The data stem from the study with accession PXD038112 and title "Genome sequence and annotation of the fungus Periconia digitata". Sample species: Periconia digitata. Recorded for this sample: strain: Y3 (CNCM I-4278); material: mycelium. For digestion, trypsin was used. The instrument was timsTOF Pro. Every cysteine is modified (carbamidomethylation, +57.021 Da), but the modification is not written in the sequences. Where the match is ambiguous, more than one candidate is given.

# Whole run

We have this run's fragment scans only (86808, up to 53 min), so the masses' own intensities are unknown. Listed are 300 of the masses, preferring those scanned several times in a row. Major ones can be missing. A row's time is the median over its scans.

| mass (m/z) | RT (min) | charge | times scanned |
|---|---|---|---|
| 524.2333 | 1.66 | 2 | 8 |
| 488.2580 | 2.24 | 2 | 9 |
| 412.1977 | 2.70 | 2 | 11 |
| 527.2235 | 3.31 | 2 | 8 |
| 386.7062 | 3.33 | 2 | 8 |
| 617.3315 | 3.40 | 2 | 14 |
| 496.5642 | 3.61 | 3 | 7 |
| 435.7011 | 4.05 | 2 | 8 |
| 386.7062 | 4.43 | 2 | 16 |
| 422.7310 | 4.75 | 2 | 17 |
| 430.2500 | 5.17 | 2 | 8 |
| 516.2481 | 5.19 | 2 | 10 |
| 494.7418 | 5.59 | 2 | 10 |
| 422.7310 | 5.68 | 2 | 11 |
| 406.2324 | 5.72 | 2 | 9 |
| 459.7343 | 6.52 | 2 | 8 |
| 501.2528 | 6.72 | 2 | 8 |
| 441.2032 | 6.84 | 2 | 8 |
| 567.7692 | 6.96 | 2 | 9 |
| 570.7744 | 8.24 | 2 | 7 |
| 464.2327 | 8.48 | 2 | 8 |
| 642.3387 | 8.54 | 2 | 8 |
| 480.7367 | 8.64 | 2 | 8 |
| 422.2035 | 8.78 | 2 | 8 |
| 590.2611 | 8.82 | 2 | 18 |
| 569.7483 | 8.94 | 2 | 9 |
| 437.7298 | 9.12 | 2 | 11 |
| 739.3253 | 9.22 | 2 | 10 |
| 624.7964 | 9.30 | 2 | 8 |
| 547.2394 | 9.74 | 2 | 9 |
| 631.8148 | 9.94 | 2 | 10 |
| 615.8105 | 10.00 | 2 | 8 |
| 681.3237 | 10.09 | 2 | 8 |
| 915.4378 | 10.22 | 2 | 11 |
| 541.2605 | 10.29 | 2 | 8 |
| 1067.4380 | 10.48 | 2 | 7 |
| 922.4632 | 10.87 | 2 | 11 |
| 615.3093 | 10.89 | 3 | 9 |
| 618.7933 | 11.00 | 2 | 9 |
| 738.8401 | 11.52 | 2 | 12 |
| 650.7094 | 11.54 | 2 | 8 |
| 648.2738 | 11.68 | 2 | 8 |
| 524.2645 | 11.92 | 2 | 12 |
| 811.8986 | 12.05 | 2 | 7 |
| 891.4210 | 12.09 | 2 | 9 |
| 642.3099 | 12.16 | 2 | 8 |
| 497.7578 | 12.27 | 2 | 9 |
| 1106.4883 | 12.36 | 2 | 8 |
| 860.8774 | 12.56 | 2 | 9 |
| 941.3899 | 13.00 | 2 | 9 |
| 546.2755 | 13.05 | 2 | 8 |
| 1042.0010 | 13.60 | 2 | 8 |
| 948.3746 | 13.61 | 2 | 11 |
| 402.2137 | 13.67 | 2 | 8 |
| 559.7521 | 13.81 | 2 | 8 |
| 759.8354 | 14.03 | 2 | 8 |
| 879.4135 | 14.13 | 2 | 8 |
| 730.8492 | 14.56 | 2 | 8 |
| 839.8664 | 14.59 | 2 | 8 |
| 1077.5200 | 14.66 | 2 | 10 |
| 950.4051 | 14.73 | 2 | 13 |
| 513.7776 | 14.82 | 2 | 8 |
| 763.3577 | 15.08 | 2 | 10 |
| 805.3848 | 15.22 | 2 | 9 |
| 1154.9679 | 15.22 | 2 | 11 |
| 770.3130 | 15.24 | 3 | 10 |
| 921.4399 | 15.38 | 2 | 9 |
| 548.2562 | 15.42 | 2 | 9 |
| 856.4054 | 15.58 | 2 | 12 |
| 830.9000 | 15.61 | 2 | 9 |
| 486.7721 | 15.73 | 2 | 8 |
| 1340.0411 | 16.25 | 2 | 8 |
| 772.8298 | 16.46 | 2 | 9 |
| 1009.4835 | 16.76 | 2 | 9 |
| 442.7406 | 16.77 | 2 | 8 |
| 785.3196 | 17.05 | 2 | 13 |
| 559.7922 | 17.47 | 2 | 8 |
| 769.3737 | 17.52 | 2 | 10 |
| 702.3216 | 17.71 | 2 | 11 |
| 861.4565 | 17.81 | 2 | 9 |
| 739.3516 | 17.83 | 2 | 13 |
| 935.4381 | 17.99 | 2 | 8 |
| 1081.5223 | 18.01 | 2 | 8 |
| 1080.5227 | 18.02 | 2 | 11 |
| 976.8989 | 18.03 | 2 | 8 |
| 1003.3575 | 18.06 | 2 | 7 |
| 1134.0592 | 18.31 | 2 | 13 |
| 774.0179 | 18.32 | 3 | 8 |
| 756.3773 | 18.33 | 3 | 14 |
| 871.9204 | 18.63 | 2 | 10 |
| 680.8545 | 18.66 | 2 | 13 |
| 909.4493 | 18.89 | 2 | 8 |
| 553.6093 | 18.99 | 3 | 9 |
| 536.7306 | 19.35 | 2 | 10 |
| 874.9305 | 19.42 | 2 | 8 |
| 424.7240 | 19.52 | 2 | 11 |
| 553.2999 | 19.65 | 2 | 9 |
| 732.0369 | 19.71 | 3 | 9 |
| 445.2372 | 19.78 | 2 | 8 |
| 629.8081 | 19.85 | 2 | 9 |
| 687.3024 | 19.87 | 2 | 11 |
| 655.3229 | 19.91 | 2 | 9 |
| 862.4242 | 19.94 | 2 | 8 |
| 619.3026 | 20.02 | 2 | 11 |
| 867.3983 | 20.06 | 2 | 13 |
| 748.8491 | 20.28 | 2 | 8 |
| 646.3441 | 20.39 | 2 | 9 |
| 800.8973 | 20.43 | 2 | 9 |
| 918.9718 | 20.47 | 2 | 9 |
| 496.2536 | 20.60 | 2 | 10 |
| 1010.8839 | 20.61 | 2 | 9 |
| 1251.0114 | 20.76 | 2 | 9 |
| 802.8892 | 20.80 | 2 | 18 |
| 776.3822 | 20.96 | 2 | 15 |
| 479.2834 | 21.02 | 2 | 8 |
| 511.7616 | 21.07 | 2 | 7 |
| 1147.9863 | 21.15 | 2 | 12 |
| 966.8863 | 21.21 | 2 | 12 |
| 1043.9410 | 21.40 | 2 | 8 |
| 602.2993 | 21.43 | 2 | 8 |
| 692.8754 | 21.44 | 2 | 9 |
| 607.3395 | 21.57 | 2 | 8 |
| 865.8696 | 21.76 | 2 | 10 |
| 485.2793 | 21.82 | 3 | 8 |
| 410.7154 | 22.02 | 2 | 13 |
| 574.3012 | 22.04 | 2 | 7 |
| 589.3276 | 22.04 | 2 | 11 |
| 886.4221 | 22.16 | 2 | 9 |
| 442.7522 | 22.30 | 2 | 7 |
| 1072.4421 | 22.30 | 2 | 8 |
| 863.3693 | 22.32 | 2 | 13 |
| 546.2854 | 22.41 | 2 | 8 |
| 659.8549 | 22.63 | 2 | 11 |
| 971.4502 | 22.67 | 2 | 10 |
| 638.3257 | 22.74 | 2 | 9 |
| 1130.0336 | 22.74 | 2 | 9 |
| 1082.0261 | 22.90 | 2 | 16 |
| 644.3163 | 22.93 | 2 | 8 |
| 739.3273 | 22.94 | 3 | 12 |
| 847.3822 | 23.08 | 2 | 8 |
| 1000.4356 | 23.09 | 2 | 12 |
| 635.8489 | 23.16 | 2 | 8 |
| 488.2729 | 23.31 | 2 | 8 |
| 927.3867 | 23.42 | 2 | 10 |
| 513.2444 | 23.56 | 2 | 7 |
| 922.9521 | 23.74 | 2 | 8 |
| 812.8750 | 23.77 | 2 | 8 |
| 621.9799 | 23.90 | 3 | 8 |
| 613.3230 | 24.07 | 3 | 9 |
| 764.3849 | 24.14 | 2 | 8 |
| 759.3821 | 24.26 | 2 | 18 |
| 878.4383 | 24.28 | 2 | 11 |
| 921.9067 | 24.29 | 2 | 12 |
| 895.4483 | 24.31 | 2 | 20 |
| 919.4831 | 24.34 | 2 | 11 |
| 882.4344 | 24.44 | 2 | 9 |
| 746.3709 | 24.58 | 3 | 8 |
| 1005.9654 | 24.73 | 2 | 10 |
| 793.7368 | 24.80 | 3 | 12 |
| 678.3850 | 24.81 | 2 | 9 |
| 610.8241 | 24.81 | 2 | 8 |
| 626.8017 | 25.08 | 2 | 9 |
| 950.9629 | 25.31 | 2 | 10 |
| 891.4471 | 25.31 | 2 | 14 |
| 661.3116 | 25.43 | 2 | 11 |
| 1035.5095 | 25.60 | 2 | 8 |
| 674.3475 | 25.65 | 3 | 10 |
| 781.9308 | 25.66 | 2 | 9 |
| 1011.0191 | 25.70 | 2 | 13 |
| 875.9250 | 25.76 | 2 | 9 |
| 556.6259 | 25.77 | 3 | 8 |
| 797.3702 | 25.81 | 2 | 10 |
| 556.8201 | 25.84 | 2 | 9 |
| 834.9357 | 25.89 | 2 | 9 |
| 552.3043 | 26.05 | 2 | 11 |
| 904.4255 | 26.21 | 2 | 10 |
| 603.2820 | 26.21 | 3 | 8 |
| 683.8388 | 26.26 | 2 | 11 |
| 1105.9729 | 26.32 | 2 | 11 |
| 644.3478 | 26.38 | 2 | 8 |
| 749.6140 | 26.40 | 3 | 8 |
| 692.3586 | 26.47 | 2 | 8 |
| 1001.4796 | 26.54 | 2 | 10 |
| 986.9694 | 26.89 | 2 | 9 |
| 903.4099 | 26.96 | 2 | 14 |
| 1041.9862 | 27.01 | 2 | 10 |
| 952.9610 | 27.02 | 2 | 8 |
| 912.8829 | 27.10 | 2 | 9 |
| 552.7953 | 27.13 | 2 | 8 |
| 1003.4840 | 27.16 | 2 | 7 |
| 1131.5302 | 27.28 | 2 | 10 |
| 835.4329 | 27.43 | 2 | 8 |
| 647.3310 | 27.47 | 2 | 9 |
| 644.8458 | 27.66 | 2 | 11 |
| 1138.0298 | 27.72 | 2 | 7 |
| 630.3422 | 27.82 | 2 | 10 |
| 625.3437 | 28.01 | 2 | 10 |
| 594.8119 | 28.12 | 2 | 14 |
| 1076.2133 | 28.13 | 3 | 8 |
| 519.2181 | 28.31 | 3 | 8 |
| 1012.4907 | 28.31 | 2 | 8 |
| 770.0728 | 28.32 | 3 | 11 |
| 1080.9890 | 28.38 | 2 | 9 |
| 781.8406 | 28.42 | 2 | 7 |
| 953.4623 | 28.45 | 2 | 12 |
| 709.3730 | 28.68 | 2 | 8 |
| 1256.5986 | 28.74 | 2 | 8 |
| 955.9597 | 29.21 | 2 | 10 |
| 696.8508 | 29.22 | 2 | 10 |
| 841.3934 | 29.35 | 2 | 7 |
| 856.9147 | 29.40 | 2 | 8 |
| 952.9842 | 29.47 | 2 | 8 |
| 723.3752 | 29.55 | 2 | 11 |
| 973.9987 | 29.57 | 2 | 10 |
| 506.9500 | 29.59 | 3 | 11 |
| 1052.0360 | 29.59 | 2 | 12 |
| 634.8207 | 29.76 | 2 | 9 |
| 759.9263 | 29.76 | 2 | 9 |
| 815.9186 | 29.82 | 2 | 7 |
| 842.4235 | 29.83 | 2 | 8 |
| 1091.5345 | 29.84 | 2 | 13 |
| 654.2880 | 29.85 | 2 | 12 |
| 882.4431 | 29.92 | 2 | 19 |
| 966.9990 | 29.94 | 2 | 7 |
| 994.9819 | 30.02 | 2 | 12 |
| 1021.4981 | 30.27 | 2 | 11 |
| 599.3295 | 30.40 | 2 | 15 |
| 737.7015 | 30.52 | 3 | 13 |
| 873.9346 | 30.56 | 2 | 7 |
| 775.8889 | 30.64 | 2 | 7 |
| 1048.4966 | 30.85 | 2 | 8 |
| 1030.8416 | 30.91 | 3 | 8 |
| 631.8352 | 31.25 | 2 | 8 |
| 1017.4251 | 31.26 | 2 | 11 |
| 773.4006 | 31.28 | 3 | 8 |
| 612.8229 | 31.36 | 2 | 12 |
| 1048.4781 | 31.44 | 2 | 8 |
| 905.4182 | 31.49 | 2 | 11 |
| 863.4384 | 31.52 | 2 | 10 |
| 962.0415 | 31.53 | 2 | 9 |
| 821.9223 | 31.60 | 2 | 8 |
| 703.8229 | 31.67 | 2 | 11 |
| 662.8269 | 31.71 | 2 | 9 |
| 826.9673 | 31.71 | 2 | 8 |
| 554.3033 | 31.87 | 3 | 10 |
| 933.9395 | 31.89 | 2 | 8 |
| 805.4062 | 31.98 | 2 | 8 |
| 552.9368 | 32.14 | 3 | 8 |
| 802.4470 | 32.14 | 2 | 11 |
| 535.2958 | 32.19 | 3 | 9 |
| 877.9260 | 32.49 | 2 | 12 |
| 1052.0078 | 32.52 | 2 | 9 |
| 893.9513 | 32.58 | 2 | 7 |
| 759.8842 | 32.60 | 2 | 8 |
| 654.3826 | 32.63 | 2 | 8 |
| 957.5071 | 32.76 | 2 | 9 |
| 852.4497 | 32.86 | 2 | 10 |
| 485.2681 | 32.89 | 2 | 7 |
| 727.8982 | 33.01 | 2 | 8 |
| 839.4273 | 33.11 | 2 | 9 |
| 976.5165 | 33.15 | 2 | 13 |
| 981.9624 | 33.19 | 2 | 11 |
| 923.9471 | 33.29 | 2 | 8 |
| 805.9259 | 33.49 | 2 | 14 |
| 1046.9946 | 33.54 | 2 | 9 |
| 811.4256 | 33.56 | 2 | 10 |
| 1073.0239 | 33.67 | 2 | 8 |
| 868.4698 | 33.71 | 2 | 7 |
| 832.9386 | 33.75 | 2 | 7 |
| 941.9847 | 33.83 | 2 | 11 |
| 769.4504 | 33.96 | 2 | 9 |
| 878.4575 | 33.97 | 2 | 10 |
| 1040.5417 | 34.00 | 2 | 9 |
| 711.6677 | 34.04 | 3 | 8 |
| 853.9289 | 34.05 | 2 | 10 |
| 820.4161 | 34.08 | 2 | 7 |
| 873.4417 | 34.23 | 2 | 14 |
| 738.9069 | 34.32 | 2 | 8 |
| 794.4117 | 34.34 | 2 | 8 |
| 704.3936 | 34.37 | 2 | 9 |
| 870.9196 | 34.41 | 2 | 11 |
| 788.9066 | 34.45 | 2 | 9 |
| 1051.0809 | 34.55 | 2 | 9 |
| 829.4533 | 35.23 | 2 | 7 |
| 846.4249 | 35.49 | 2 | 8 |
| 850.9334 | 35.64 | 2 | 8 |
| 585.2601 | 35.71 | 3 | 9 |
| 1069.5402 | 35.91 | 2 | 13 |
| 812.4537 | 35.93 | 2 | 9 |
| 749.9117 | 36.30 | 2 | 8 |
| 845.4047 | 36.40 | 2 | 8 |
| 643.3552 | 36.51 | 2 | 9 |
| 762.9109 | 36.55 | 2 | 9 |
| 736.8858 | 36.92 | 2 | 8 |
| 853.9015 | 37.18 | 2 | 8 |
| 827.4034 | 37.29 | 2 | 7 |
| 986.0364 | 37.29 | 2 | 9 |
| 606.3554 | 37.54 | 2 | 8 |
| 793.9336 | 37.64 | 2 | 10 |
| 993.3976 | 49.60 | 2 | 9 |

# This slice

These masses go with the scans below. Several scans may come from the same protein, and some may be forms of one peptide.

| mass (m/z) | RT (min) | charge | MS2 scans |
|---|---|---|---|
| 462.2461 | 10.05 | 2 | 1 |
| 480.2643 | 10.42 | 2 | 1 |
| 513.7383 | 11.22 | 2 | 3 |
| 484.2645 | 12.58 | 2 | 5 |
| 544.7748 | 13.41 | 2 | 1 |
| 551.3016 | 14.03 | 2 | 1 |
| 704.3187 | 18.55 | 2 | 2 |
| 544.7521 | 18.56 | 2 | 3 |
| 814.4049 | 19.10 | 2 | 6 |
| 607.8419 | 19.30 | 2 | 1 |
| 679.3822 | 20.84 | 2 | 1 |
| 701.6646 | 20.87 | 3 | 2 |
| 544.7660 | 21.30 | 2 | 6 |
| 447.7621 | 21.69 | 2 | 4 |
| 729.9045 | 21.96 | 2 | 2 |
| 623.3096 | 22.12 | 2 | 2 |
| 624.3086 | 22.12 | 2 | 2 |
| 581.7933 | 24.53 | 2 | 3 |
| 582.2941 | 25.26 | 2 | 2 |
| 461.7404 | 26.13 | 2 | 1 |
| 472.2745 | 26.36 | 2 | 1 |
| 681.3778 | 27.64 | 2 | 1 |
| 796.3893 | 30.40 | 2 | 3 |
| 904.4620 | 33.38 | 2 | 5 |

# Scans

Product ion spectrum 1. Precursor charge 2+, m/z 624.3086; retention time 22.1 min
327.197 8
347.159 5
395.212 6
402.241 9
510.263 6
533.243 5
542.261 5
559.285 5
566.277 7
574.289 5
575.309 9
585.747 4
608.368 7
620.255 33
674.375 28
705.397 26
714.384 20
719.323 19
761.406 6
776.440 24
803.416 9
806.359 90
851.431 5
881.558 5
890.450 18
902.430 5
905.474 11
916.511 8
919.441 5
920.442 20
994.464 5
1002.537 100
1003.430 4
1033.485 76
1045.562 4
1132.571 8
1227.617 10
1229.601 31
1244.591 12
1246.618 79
Peptide call: EN[+0.9840]PEAGFVVGAR with an M+1 precursor
Certainty: possible, 45%
Could also be: ENPEAGFVVGAR with an M+2 precursor (unlikely, 35%)
From: Uncharacterized protein (PDIGIT_LOCUS2500, A0A9W4XF69)
Explained peaks (first sequence): 402.241 -> y4, 559.285 -> y11 2+, 705.397 -> y7, 776.440 -> y8, 905.474 -> y9, 1002.537 -> y10

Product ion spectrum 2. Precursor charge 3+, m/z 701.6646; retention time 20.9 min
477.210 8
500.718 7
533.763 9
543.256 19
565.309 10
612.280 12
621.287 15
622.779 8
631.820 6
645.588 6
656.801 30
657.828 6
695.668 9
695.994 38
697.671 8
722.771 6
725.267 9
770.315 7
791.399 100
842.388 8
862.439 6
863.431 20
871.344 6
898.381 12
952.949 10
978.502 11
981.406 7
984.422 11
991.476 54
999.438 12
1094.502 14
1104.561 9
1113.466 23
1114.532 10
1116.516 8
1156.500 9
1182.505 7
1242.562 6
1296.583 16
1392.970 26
Peptide call: KPEDGNEAGTIEAPEQYVR
Certainty: probable, 90%
Could also be: -
From: Uncharacterized protein (PDIGIT_LOCUS2500, A0A9W4XF69)
Explained peaks: 565.309 -> y4, 612.280 -> b12-H2O 2+, 621.287 -> b12 2+, 631.820 -> y11 2+, 656.801 -> b13 2+, 695.668 -> precursor-H2O 3+, 695.994 -> precursor-NH3 3+, 791.399 -> y6, 862.439 -> y7, 898.381 -> b9, 991.476 -> y8, 999.438 -> b10, 1094.502 -> b11-H2O, 1104.561 -> y9

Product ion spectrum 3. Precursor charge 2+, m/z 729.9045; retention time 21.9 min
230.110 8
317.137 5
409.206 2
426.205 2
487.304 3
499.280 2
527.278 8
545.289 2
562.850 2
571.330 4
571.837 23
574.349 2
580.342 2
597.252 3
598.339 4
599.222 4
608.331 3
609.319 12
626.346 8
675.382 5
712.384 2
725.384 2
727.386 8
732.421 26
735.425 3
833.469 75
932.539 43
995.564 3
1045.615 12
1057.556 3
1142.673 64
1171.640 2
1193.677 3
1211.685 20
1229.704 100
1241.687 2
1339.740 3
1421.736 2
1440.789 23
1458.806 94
Peptide call: TQSPIVTGTSVVAAK
Certainty: confident, 99%
Could also be: -
From: Proteasome subunit beta (PDIGIT_LOCUS14955, A0A9W4UTG5)
Explained peaks: 230.110 -> b2, 317.137 -> b3, 499.280 -> a5, 527.278 -> b5, 571.837 -> y12 2+, 574.349 -> y6, 608.331 -> b6-H2O, 609.319 -> b6-NH3, 626.346 -> b6, 727.386 -> b7, 732.421 -> y8, 833.469 -> y9, 932.539 -> y10, 1045.615 -> y11, 1142.673 -> y12, 1211.685 -> y13-H2O, 1229.704 -> y13, 1241.687 -> b13, 1339.740 -> y14-H2O, 1458.806 -> precursor

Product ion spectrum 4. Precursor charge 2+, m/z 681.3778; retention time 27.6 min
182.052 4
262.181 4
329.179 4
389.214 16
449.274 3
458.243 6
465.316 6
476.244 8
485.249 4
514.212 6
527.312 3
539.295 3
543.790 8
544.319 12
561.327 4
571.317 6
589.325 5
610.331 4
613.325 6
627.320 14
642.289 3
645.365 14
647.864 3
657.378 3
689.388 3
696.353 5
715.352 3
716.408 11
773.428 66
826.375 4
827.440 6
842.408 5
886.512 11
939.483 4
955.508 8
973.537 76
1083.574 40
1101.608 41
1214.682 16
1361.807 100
Peptide call: FLQSLGATHFIK
Certainty: confident, 99%
Could also be: -
From: Uncharacterized protein (PDIGIT_LOCUS2500, A0A9W4XF69)
Explained peaks: 329.179 -> int(LQS), 389.214 -> b3, 458.243 -> b4-H2O, 476.244 -> b4, 544.319 -> y4, 571.317 -> b5-H2O, 589.325 -> b5, 645.365 -> y5, 716.408 -> y6, 773.428 -> y7, 886.512 -> y8, 955.508 -> b9, 973.537 -> y9, 1083.574 -> y10-H2O, 1101.608 -> y10, 1214.682 -> y11

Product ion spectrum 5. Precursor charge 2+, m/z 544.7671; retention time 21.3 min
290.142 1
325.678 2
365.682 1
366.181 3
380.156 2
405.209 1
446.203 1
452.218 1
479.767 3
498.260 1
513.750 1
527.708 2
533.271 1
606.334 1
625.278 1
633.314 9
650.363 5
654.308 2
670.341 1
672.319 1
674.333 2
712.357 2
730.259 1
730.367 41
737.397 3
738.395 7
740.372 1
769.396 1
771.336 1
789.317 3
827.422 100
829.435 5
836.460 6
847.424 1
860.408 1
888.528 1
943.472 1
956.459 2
Peptide call: FNPPTLEDR
Certainty: confident, 98%
Could also be: -
From: Uncharacterized protein (PDIGIT_LOCUS2500, A0A9W4XF69)
Explained peaks: 290.142 -> y2, 405.209 -> y7-H2O 2+, 633.314 -> y5, 712.357 -> y6-H2O, 730.367 -> y6, 827.422 -> y7

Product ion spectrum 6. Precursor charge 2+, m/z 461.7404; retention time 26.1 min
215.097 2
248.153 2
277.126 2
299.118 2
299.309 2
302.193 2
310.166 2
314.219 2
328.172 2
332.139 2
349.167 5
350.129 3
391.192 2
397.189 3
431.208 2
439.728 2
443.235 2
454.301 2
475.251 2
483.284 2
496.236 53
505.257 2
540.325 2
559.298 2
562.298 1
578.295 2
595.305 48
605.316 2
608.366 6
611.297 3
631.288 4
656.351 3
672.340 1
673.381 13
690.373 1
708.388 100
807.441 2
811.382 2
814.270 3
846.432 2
Peptide call: DVIVFDSK
Certainty: probable, 95%
Could also be: -
From: Uncharacterized protein (PDIGIT_LOCUS2500, A0A9W4XF69)
Explained peaks: 332.139 -> y3-NH3, 349.167 -> y3, 496.236 -> y4, 595.305 -> y5, 690.373 -> y6-H2O, 708.388 -> y6

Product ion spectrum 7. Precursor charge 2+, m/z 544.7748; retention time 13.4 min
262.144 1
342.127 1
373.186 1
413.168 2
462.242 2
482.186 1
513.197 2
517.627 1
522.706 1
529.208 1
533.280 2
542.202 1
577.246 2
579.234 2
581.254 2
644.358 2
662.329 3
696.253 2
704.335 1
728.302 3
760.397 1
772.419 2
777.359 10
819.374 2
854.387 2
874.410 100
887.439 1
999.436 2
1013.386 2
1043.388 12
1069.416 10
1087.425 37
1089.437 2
Peptide call: no peptide assigned

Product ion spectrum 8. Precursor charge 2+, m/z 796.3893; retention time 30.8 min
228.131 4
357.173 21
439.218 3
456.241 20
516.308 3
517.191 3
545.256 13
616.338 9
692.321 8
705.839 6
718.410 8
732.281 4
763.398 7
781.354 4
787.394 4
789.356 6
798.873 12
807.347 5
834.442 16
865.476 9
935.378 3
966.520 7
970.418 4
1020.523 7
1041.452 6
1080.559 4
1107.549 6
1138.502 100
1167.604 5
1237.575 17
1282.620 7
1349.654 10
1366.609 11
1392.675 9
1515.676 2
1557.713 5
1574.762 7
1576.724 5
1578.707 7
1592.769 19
Peptide call: LENQSWAFAEQIR
Certainty: confident, 99%
Could also be: -
From: Proteasome subunit beta (PDIGIT_LOCUS14955, A0A9W4UTG5)
Explained peaks: 357.173 -> b3, 616.338 -> y5, 763.398 -> y6, 787.394 -> precursor-H2O 2+, 834.442 -> y7, 1020.523 -> y8, 1107.549 -> y9, 1349.654 -> y11

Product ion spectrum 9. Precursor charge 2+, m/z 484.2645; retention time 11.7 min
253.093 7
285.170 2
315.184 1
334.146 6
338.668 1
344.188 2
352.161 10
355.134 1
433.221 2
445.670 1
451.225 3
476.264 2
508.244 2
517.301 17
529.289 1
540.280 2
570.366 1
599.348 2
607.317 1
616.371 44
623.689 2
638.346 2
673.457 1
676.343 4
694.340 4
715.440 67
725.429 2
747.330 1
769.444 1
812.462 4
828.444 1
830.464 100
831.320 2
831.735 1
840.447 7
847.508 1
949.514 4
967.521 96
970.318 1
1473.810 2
Peptide call: HDVVGVSVR
Certainty: confident, 99%
Could also be: -
From: Uncharacterized protein (PDIGIT_LOCUS2500, A0A9W4XF69)
Explained peaks: 253.093 -> b2, 334.146 -> b3-H2O, 338.668 -> b7-H2O 2+, 344.188 -> y3-NH3, 352.161 -> b3, 433.221 -> b4-H2O, 451.225 -> b4, 508.244 -> b5, 517.301 -> y5, 599.348 -> y6-NH3, 607.317 -> b6, 616.371 -> y6, 676.343 -> b7-H2O, 694.340 -> b7, 715.440 -> y7, 812.462 -> y8-H2O, 830.464 -> y8, 967.521 -> precursor

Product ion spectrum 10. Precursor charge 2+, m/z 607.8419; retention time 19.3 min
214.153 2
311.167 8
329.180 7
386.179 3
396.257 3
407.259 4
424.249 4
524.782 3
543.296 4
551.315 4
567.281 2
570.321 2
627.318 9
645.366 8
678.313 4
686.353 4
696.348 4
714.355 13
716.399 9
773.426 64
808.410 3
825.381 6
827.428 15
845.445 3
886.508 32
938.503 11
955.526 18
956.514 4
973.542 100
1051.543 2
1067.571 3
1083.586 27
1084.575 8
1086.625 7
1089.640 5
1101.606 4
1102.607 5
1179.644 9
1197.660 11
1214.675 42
Compared with scan 4, the neutral mass is about 147.07 Da lighter. Recurring here: that scan's y5, y6, y7, y8, y9 and y10. Shifted by that mass: scan 4's b4 to 329.180 (b3 here).
Peptide call: LQSLGATHFIK
Certainty: confident, 99%
Could also be: -
From: Uncharacterized protein (PDIGIT_LOCUS2500, A0A9W4XF69)
Explained peaks: 214.153 -> a2, 311.167 -> b3-H2O, 329.180 -> b3, 386.179 -> int(THF), 407.259 -> y3, 424.249 -> b4-H2O, 570.321 -> b6, 645.366 -> y5, 716.399 -> y6, 773.426 -> y7, 886.508 -> y8, 955.526 -> y9-H2O, 956.514 -> y9-NH3, 973.542 -> y9, 1051.543 -> b10-NH3, 1083.586 -> y10-H2O, 1084.575 -> y10-NH3, 1101.606 -> y10, 1102.607 -> y10 isotope, 1214.675 -> precursor

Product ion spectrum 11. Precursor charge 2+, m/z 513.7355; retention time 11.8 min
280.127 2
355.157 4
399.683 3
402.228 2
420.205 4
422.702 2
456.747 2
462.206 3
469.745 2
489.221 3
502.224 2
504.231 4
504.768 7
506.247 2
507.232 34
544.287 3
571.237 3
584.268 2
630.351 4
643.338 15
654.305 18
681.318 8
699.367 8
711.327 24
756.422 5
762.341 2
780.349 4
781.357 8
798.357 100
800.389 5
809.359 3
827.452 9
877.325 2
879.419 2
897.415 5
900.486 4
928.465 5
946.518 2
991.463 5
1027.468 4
Peptide call: EVSGFSTDGK
Certainty: confident, 99%
Could also be: -
From: Uncharacterized protein (PDIGIT_LOCUS2500, A0A9W4XF69)
Explained peaks: 355.157 -> b4-H2O, 399.683 -> y8 2+, 420.205 -> y4, 489.221 -> y5-H2O, 502.224 -> b5-H2O, 507.232 -> y5, 654.305 -> y6, 711.327 -> y7, 780.349 -> y8-H2O, 798.357 -> y8, 879.419 -> y9-H2O, 897.415 -> y9

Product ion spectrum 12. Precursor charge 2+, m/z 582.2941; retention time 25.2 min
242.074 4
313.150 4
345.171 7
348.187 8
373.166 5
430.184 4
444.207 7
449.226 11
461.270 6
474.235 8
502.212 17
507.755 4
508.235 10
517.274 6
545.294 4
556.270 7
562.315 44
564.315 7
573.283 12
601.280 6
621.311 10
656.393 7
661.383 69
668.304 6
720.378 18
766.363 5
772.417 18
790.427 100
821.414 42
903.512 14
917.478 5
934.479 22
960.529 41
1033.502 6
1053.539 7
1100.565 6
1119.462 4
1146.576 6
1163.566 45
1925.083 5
Peptide call: DSGLEVLTNSK with an M+1 precursor
Certainty: confident, 99%
Could also be: -
From: Uncharacterized protein (PDIGIT_LOCUS2500, A0A9W4XF69)
Explained peaks: 242.074 -> b3-H2O, 348.187 -> y3, 373.166 -> b4, 502.212 -> b5, 545.294 -> y5-NH3, 562.315 -> y5, 573.283 -> precursor-NH3 2+, 601.280 -> b6, 661.383 -> y6, 772.417 -> y7-H2O, 790.427 -> y7, 903.512 -> y8, 960.529 -> y9

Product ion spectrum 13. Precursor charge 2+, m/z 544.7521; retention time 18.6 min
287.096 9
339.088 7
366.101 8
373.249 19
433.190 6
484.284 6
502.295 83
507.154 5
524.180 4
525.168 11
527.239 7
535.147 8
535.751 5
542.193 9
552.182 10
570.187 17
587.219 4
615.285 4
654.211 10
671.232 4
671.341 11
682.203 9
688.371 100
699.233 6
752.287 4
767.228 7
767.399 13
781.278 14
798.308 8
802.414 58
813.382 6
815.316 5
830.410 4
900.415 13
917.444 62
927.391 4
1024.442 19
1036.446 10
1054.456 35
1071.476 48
Peptide call: GNDNWEVVR
Certainty: confident, 99%
Could also be: -
From: Uncharacterized protein (PDIGIT_LOCUS2500, A0A9W4XF69)
Explained peaks: 287.096 -> b3, 373.249 -> y3, 484.284 -> y4-H2O, 502.295 -> y4, 535.751 -> precursor-H2O 2+, 570.187 -> b5-NH3, 587.219 -> b5, 671.341 -> y5-NH3, 688.371 -> y5, 699.233 -> b6-NH3, 798.308 -> b7-NH3, 802.414 -> y6, 815.316 -> b7, 900.415 -> y7-NH3, 917.444 -> y7

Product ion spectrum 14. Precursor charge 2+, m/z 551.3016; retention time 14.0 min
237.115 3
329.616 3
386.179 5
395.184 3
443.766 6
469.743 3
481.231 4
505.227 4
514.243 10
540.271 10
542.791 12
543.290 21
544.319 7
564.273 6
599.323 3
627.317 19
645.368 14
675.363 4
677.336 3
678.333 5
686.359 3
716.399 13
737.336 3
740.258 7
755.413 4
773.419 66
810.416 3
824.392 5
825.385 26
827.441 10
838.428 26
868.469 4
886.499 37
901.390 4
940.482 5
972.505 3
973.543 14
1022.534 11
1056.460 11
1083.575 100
Relative to scan 10, the neutral mass is about 113.08 Da lighter. Recurring here: that scan's y5, y6, y7, y8 and y9.
Peptide call: QSLGATHFIK
Certainty: confident, 99%
Could also be: -
From: Uncharacterized protein (PDIGIT_LOCUS2500, A0A9W4XF69)
Explained peaks: 386.179 -> int(THF), 443.766 -> y8 2+, 469.743 -> b9-NH3 2+, 540.271 -> b6-H2O, 542.791 -> precursor-NH3 2+, 544.319 -> y4, 645.368 -> y5, 677.336 -> b7-H2O, 678.333 -> b7-NH3, 716.399 -> y6, 755.413 -> y7-H2O, 773.419 -> y7, 824.392 -> b8-H2O, 825.385 -> b8-NH3, 886.499 -> y8, 973.543 -> y9

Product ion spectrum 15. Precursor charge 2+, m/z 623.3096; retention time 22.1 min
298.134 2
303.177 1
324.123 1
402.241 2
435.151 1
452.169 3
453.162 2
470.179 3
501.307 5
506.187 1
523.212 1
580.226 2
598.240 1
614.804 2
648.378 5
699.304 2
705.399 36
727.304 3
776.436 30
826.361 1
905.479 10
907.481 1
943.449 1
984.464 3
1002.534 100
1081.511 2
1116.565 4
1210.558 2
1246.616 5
Peptide call: ENPEAGFVVGAR
Certainty: confident, 99%
Could also be: -
From: Uncharacterized protein (PDIGIT_LOCUS2500, A0A9W4XF69)
Explained peaks: 303.177 -> y3, 324.123 -> b3-NH3, 402.241 -> y4, 452.169 -> b4-H2O, 453.162 -> b4-NH3, 470.179 -> b4, 501.307 -> y5, 523.212 -> b5-H2O, 580.226 -> b6-H2O, 598.240 -> b6, 614.804 -> precursor-NH3 2+, 648.378 -> y6, 705.399 -> y7, 727.304 -> b7-H2O, 776.436 -> y8, 826.361 -> b8-H2O, 905.479 -> y9, 943.449 -> b9, 1002.534 -> y10, 1116.565 -> y11

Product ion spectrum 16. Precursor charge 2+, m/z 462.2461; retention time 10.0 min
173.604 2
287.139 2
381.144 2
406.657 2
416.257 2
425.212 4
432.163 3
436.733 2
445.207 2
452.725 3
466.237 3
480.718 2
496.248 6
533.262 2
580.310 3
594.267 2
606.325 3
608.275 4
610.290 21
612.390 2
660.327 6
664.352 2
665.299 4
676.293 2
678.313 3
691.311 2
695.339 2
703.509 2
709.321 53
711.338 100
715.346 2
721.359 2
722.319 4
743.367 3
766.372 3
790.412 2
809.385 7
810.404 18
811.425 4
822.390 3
Peptide call: IVTNASYR
Certainty: probable, 95%
Could also be: -
From: Uncharacterized protein (PDIGIT_LOCUS2500, A0A9W4XF69)
Explained peaks: 425.212 -> y3, 496.248 -> y4, 610.290 -> y5, 711.338 -> y6, 810.404 -> y7

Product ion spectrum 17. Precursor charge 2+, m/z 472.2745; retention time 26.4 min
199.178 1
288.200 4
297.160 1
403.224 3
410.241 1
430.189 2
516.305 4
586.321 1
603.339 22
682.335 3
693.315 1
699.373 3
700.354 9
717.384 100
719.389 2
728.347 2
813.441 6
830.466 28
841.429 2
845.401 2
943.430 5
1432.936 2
Peptide call: LLNSLDIR
Certainty: confident, 99%
Could also be: -
From: Proteasome subunit beta (PDIGIT_LOCUS14955, A0A9W4UTG5)
Explained peaks: 199.178 -> a2, 288.200 -> y2, 403.224 -> y3, 410.241 -> b4-H2O, 430.189 -> int(NSLD), 516.305 -> y4, 586.321 -> y5-NH3, 603.339 -> y5, 699.373 -> y6-H2O, 700.354 -> y6-NH3, 717.384 -> y6, 813.441 -> y7-NH3, 830.466 -> y7

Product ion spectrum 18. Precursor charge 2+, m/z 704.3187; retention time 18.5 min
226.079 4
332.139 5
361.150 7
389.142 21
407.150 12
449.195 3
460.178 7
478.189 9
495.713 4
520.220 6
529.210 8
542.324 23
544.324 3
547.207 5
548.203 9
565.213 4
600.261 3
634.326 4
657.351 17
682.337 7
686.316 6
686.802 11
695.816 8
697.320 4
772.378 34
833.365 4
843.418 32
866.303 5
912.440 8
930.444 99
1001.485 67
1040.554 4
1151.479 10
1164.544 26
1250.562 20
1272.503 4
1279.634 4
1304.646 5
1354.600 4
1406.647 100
Peptide call: ENYASADDPLNAK
Certainty: confident, 99%
Could also be: -
From: Proteasome subunit beta (PDIGIT_LOCUS14955, A0A9W4UTG5)
Explained peaks: 226.079 -> b2-H2O, 389.142 -> b3-H2O, 407.150 -> b3, 460.178 -> b4-H2O, 478.189 -> b4, 542.324 -> y5, 547.207 -> b5-H2O, 657.351 -> y6, 772.378 -> y7, 843.418 -> y8, 866.303 -> b8, 912.440 -> y9-H2O, 930.444 -> y9, 1001.485 -> y10, 1164.544 -> y11

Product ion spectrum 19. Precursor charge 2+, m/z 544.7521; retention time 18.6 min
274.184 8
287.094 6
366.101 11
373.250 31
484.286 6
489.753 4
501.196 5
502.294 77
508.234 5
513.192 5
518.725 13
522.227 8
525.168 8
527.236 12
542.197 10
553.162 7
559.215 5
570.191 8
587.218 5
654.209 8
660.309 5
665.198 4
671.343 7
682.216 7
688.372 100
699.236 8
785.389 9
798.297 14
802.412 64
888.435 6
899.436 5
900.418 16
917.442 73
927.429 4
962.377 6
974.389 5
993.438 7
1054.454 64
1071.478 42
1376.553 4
Same precursor as scan 13 and at about the same time. Shared peaks include that scan's b3, b5, y3, y4, y5, y6 and y7.
Peptide call: GNDNWEVVR
Certainty: confident, 99%
Could also be: -
From: Uncharacterized protein (PDIGIT_LOCUS2500, A0A9W4XF69)
Explained peaks: 274.184 -> y2, 287.094 -> b3, 373.250 -> y3, 484.286 -> y4-H2O, 502.294 -> y4, 570.191 -> b5-NH3, 587.218 -> b5, 671.343 -> y5-NH3, 688.372 -> y5, 699.236 -> b6-NH3, 785.389 -> y6-NH3, 798.297 -> b7-NH3, 802.412 -> y6, 899.436 -> y7-H2O, 900.418 -> y7-NH3, 917.442 -> y7

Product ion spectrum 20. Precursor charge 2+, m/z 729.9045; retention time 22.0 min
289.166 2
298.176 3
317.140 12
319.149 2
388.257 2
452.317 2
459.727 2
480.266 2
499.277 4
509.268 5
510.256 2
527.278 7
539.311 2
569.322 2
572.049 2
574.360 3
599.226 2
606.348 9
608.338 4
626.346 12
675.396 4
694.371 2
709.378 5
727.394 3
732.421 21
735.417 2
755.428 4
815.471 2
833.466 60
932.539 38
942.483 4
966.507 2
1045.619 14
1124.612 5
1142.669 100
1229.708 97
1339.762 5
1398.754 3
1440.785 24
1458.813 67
Same precursor as scan 3 and at about the same time. The peaks in common include that scan's b7, y6, y8, y9, y10, y11, y12 and y13.
Peptide call: TQSPIVTGTSVVAAK
Certainty: confident, 99%
Could also be: -
From: Proteasome subunit beta (PDIGIT_LOCUS14955, A0A9W4UTG5)
Explained peaks: 298.176 -> int(SPI), 317.140 -> b3, 388.257 -> y4, 509.268 -> b5-H2O, 510.256 -> b5-NH3, 527.278 -> b5, 569.322 -> int(PIVTGT), 574.360 -> y6, 606.348 -> y13-H2O 2+, 608.338 -> b6-H2O, 626.346 -> b6, 675.396 -> y7, 709.378 -> b7-H2O, 727.394 -> b7, 732.421 -> y8, 833.466 -> y9, 932.539 -> y10, 1045.619 -> y11, 1142.669 -> y12, 1229.708 -> y13, 1339.762 -> y14-H2O, 1458.813 -> precursor

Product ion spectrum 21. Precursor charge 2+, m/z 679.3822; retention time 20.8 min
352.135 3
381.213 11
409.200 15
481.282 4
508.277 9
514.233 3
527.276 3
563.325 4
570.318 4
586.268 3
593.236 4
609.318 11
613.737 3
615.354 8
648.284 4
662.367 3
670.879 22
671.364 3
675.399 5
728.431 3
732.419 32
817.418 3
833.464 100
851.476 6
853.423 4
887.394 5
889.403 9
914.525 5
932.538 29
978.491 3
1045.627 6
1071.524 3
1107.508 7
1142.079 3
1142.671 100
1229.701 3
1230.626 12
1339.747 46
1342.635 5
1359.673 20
Against scan 3, the neutral mass is about 101.04 Da lighter. Shared peaks include that scan's y8, y9, y10, y11, y12 and y13.
Peptide call: QSPIVTGTSVVAAK
Certainty: confident, 99%
Could also be: -
From: Proteasome subunit beta (PDIGIT_LOCUS14955, A0A9W4UTG5)
Explained peaks: 508.277 -> b5-NH3, 563.325 -> y12-NH3 2+, 609.318 -> b6-NH3, 615.354 -> y13 2+, 675.399 -> y7, 732.419 -> y8, 833.464 -> y9, 914.525 -> y10-H2O, 932.538 -> y10, 1045.627 -> y11, 1142.671 -> y12, 1229.701 -> y13

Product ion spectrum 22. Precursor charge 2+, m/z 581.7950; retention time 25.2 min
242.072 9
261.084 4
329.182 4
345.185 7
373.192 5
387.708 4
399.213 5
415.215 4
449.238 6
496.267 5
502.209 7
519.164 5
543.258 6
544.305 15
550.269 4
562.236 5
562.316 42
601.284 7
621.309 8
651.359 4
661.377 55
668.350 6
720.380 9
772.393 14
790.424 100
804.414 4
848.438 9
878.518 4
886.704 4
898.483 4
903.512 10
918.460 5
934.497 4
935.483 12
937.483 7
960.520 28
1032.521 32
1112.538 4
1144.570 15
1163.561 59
Peptide call: DSGLEVLTNSK
Certainty: confident, 99%
Could also be: -
From: Uncharacterized protein (PDIGIT_LOCUS2500, A0A9W4XF69)
Explained peaks: 242.072 -> b3-H2O, 329.182 -> int(LTN), 449.238 -> y4, 502.209 -> b5, 544.305 -> y5-H2O, 562.316 -> y5, 601.284 -> b6, 661.377 -> y6, 790.424 -> y7, 903.512 -> y8, 960.520 -> y9

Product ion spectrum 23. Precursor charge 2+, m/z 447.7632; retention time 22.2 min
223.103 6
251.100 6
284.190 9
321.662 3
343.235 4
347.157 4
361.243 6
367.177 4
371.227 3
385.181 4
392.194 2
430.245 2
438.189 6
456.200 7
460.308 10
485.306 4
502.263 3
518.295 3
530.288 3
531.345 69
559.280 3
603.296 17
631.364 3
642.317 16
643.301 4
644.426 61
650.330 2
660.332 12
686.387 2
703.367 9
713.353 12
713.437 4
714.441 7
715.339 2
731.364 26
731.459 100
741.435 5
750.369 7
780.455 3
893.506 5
Peptide call: YSIAVITK
Certainty: confident, 99%
Could also be: -
From: Proteasome subunit beta (PDIGIT_LOCUS14955, A0A9W4UTG5)
Explained peaks: 223.103 -> a2, 251.100 -> b2, 361.243 -> y3, 371.227 -> int(SIAV), 460.308 -> y4, 531.345 -> y5, 644.426 -> y6, 731.459 -> y7

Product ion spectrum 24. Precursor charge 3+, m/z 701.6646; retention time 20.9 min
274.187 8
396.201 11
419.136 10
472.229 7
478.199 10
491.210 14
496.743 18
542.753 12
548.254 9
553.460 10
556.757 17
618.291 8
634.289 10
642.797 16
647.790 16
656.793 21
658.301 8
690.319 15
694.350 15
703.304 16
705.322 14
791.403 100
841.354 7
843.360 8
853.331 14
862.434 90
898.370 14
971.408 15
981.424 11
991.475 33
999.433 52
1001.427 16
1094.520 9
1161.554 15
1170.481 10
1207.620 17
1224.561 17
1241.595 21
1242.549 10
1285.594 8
The same precursor as scan 2 and at about the same time. Shared peaks include scan 2's b9, b10, b13 2+, y6, y7 and y8.
Peptide call: KPEDGNEAGTIEAPEQYVR
Certainty: probable, 90%
Could also be: -
From: Uncharacterized protein (PDIGIT_LOCUS2500, A0A9W4XF69)
Explained peaks: 274.187 -> y2, 396.201 -> y6 2+, 491.210 -> b10-H2O 2+, 548.254 -> b11-NH3 2+, 556.757 -> b11 2+, 647.790 -> b13-H2O 2+, 656.793 -> b13 2+, 694.350 -> y5, 705.322 -> b14 2+, 791.403 -> y6, 841.354 -> b8, 862.434 -> y7, 898.370 -> b9, 981.424 -> b10-H2O, 991.475 -> y8, 999.433 -> b10, 1094.520 -> b11-H2O, 1224.561 -> b12-NH3

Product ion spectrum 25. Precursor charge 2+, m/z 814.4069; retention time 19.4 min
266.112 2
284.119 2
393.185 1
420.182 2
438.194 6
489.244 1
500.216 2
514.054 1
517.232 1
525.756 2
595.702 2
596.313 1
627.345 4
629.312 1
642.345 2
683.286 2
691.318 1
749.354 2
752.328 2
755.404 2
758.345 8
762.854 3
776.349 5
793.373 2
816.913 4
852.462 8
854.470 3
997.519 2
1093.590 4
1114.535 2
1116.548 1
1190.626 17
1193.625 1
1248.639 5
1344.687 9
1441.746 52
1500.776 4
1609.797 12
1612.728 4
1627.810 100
Peptide call: EGPPGPPGSPGALGPQGR
Certainty: probable, 90%
Could also be: -
From: Uncharacterized protein (PDIGIT_LOCUS11160, A0A9W4UPK5)
Explained peaks: 266.112 -> b3-H2O, 284.119 -> b3, 420.182 -> b5-H2O, 438.194 -> b5, 517.232 -> b6-H2O, 627.345 -> y6, 755.404 -> y8, 758.345 -> b9-H2O, 776.349 -> b9, 852.462 -> y9, 1093.590 -> y12, 1114.535 -> b13, 1190.626 -> y13, 1344.687 -> y15, 1441.746 -> y16, 1627.810 -> precursor

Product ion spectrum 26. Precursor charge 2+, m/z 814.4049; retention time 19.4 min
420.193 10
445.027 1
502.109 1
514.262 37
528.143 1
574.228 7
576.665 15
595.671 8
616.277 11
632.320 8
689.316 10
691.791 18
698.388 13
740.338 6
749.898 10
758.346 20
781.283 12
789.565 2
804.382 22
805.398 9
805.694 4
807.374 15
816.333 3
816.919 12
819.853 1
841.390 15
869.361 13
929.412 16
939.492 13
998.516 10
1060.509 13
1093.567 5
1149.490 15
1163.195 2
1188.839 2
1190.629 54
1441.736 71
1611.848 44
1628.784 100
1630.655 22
Same precursor as scan 25 and at about the same time. Recurring here: that scan's y12, y13 and y16.
Peptide call: EGPPGPPGSPGALGPQGR
Certainty: probable, 90%
Could also be: -
From: Uncharacterized protein (PDIGIT_LOCUS11160, A0A9W4UPK5)
Explained peaks: 420.193 -> b5-H2O, 514.262 -> y5, 689.316 -> b8, 698.388 -> y7, 749.898 -> y17 2+, 758.346 -> b9-H2O, 805.398 -> precursor-H2O 2+, 939.492 -> y10, 1093.567 -> y12, 1190.629 -> y13, 1441.736 -> y16

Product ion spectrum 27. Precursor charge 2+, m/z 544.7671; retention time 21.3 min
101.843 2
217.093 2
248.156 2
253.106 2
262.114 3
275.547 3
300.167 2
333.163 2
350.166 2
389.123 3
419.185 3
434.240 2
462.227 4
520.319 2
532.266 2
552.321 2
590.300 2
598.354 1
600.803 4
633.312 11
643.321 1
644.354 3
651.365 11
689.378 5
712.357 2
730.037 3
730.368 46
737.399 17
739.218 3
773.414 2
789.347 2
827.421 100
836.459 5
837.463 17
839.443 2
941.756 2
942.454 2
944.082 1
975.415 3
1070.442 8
The same precursor as scan 5 and at about the same time. Shared peaks include that scan's y5, y6 and y7.
Peptide call: FNPPTLEDR
Certainty: confident, 99%
Could also be: -
From: Uncharacterized protein (PDIGIT_LOCUS2500, A0A9W4XF69)
Explained peaks: 262.114 -> b2, 419.185 -> y3, 462.227 -> y8-H2O 2+, 532.266 -> y4, 633.312 -> y5, 712.357 -> y6-H2O, 730.368 -> y6, 827.421 -> y7

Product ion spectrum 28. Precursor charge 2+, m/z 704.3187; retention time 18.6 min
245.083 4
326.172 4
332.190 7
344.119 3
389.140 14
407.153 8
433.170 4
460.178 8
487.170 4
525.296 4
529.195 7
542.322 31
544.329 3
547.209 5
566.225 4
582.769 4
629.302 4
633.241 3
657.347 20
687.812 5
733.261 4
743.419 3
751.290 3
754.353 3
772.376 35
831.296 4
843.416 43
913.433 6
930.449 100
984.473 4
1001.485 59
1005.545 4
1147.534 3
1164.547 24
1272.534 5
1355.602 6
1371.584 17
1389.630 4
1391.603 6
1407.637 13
The same precursor as scan 18 and at about the same time. The peaks in common include scan 18's b3, y5, y6, y7, y8, y9, y10 and y11.
Peptide call: ENYASADDPLNAK
Certainty: confident, 99%
Could also be: -
From: Proteasome subunit beta (PDIGIT_LOCUS14955, A0A9W4UTG5)
Explained peaks: 332.190 -> y3, 389.140 -> b3-H2O, 407.153 -> b3, 460.178 -> b4-H2O, 525.296 -> y5-NH3, 542.322 -> y5, 547.209 -> b5-H2O, 582.769 -> y11 2+, 657.347 -> y6, 733.261 -> b7-H2O, 751.290 -> b7, 754.353 -> y7-H2O, 772.376 -> y7, 843.416 -> y8, 913.433 -> y9-NH3, 930.449 -> y9, 984.473 -> y10-NH3, 1001.485 -> y10, 1147.534 -> y11-NH3, 1164.547 -> y11, 1407.637 -> precursor

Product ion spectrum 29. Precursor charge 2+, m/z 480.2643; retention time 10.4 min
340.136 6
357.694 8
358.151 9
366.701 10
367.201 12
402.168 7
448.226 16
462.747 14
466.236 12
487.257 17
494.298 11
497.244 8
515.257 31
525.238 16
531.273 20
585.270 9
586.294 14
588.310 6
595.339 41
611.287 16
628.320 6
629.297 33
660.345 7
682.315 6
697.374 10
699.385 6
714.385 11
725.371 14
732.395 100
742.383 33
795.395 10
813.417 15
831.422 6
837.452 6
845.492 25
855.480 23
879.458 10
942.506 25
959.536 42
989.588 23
Peptide call: NLHTYLAK
Certainty: confident, 99%
Could also be: -
From: Proteasome subunit beta (PDIGIT_LOCUS14955, A0A9W4UTG5)
Explained peaks: 357.694 -> y6-H2O 2+, 366.701 -> y6 2+, 448.226 -> b4-H2O, 466.236 -> b4, 494.298 -> y4, 515.257 -> int(LHTY), 595.339 -> y5, 611.287 -> b5-H2O, 629.297 -> b5, 714.385 -> y6-H2O, 732.395 -> y6, 742.383 -> b6, 813.417 -> b7

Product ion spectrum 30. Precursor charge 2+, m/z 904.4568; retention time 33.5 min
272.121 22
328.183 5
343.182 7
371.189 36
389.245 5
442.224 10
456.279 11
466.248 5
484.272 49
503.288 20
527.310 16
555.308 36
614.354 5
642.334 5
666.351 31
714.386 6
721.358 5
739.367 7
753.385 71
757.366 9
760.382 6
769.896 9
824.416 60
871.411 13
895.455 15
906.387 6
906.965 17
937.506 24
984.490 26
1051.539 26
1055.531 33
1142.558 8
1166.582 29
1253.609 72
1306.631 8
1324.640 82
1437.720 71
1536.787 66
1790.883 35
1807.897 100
Peptide call: DGVVIASDNLASYGSLAR
Certainty: confident, 99%
Could also be: -
From: Proteasome subunit beta (PDIGIT_LOCUS14955, A0A9W4UTG5)
Explained peaks: 272.121 -> b3, 371.189 -> b4, 456.279 -> a5, 484.272 -> b5, 503.288 -> y5, 527.310 -> a6, 555.308 -> b6, 642.334 -> b7, 666.351 -> y6, 753.385 -> y7, 757.366 -> b8, 760.382 -> y15-NH3 2+, 824.416 -> y8, 871.411 -> b9, 895.455 -> precursor-H2O 2+, 937.506 -> y9, 984.490 -> b10, 1051.539 -> y10, 1055.531 -> b11, 1142.558 -> b12, 1166.582 -> y11, 1253.609 -> y12, 1306.631 -> y13-H2O, 1324.640 -> y13, 1437.720 -> y14, 1536.787 -> y15, 1807.897 -> precursor

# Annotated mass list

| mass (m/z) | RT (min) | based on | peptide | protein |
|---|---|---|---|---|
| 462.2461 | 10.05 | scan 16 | IVTNASYR | Uncharacterized protein (A0A9W4XF69) |
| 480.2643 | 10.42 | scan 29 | NLHTYLAK | Proteasome subunit beta (A0A9W4UTG5) |
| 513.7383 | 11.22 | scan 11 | EVSGFSTDGK | Uncharacterized protein (A0A9W4XF69) |
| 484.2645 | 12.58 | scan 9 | HDVVGVSVR | Uncharacterized protein (A0A9W4XF69) |
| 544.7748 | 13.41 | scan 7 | unassigned | - |
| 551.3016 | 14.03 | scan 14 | QSLGATHFIK | Uncharacterized protein (A0A9W4XF69) |
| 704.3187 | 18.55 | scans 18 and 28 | ENYASADDPLNAK | Proteasome subunit beta (A0A9W4UTG5) |
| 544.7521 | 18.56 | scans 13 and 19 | GNDNWEVVR | Uncharacterized protein (A0A9W4XF69) |
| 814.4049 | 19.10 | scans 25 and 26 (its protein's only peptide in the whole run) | EGPPGPPGSPGALGPQGR | Uncharacterized protein (A0A9W4UPK5) (rests on one peptide) |
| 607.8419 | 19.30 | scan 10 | LQSLGATHFIK | Uncharacterized protein (A0A9W4XF69) |
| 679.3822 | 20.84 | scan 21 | QSPIVTGTSVVAAK | Proteasome subunit beta (A0A9W4UTG5) |
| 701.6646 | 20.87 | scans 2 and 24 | KPEDGNEAGTIEAPEQYVR | Uncharacterized protein (A0A9W4XF69) |
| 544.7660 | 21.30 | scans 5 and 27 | FNPPTLEDR | Uncharacterized protein (A0A9W4XF69) |
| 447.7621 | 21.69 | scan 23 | YSIAVITK | Proteasome subunit beta (A0A9W4UTG5) |
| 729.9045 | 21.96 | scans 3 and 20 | TQSPIVTGTSVVAAK | Proteasome subunit beta (A0A9W4UTG5) |
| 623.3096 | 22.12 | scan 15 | ENPEAGFVVGAR | Uncharacterized protein (A0A9W4XF69) |
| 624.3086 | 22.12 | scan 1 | EN[+0.9840]PEAGFVVGAR with an M+1 precursor (uncertain) | Uncharacterized protein (A0A9W4XF69) |
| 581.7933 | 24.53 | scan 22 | DSGLEVLTNSK | Uncharacterized protein (A0A9W4XF69) |
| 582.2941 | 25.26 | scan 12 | DSGLEVLTNSK with an M+1 precursor | Uncharacterized protein (A0A9W4XF69) |
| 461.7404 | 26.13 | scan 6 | DVIVFDSK | Uncharacterized protein (A0A9W4XF69) |
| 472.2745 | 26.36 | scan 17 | LLNSLDIR | Proteasome subunit beta (A0A9W4UTG5) |
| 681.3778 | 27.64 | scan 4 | FLQSLGATHFIK | Uncharacterized protein (A0A9W4XF69) |
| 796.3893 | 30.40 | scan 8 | LENQSWAFAEQIR | Proteasome subunit beta (A0A9W4UTG5) |
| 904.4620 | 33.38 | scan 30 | DGVVIASDNLASYGSLAR | Proteasome subunit beta (A0A9W4UTG5) |

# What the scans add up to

- Scans 1, 2, 4, 5, 6, 9, 10, 11, 12, 13, 14, 15, 16, 19, 22, 24 and 27: 12 peptides of Uncharacterized protein (PDIGIT_LOCUS2500, A0A9W4XF69). These scans cover residues 44-52, 64-71, 75-105, 129-148, 156-174 and 177-196 of its 218 residues.
- Scans 3, 8, 17, 18, 20, 21, 23, 28, 29 and 30: 8 peptides of Proteasome subunit beta (PDIGIT_LOCUS14955, A0A9W4UTG5). These scans cover residues 33-47, 50-67, 98-126, 223-230 and 241-253 of its 260 residues.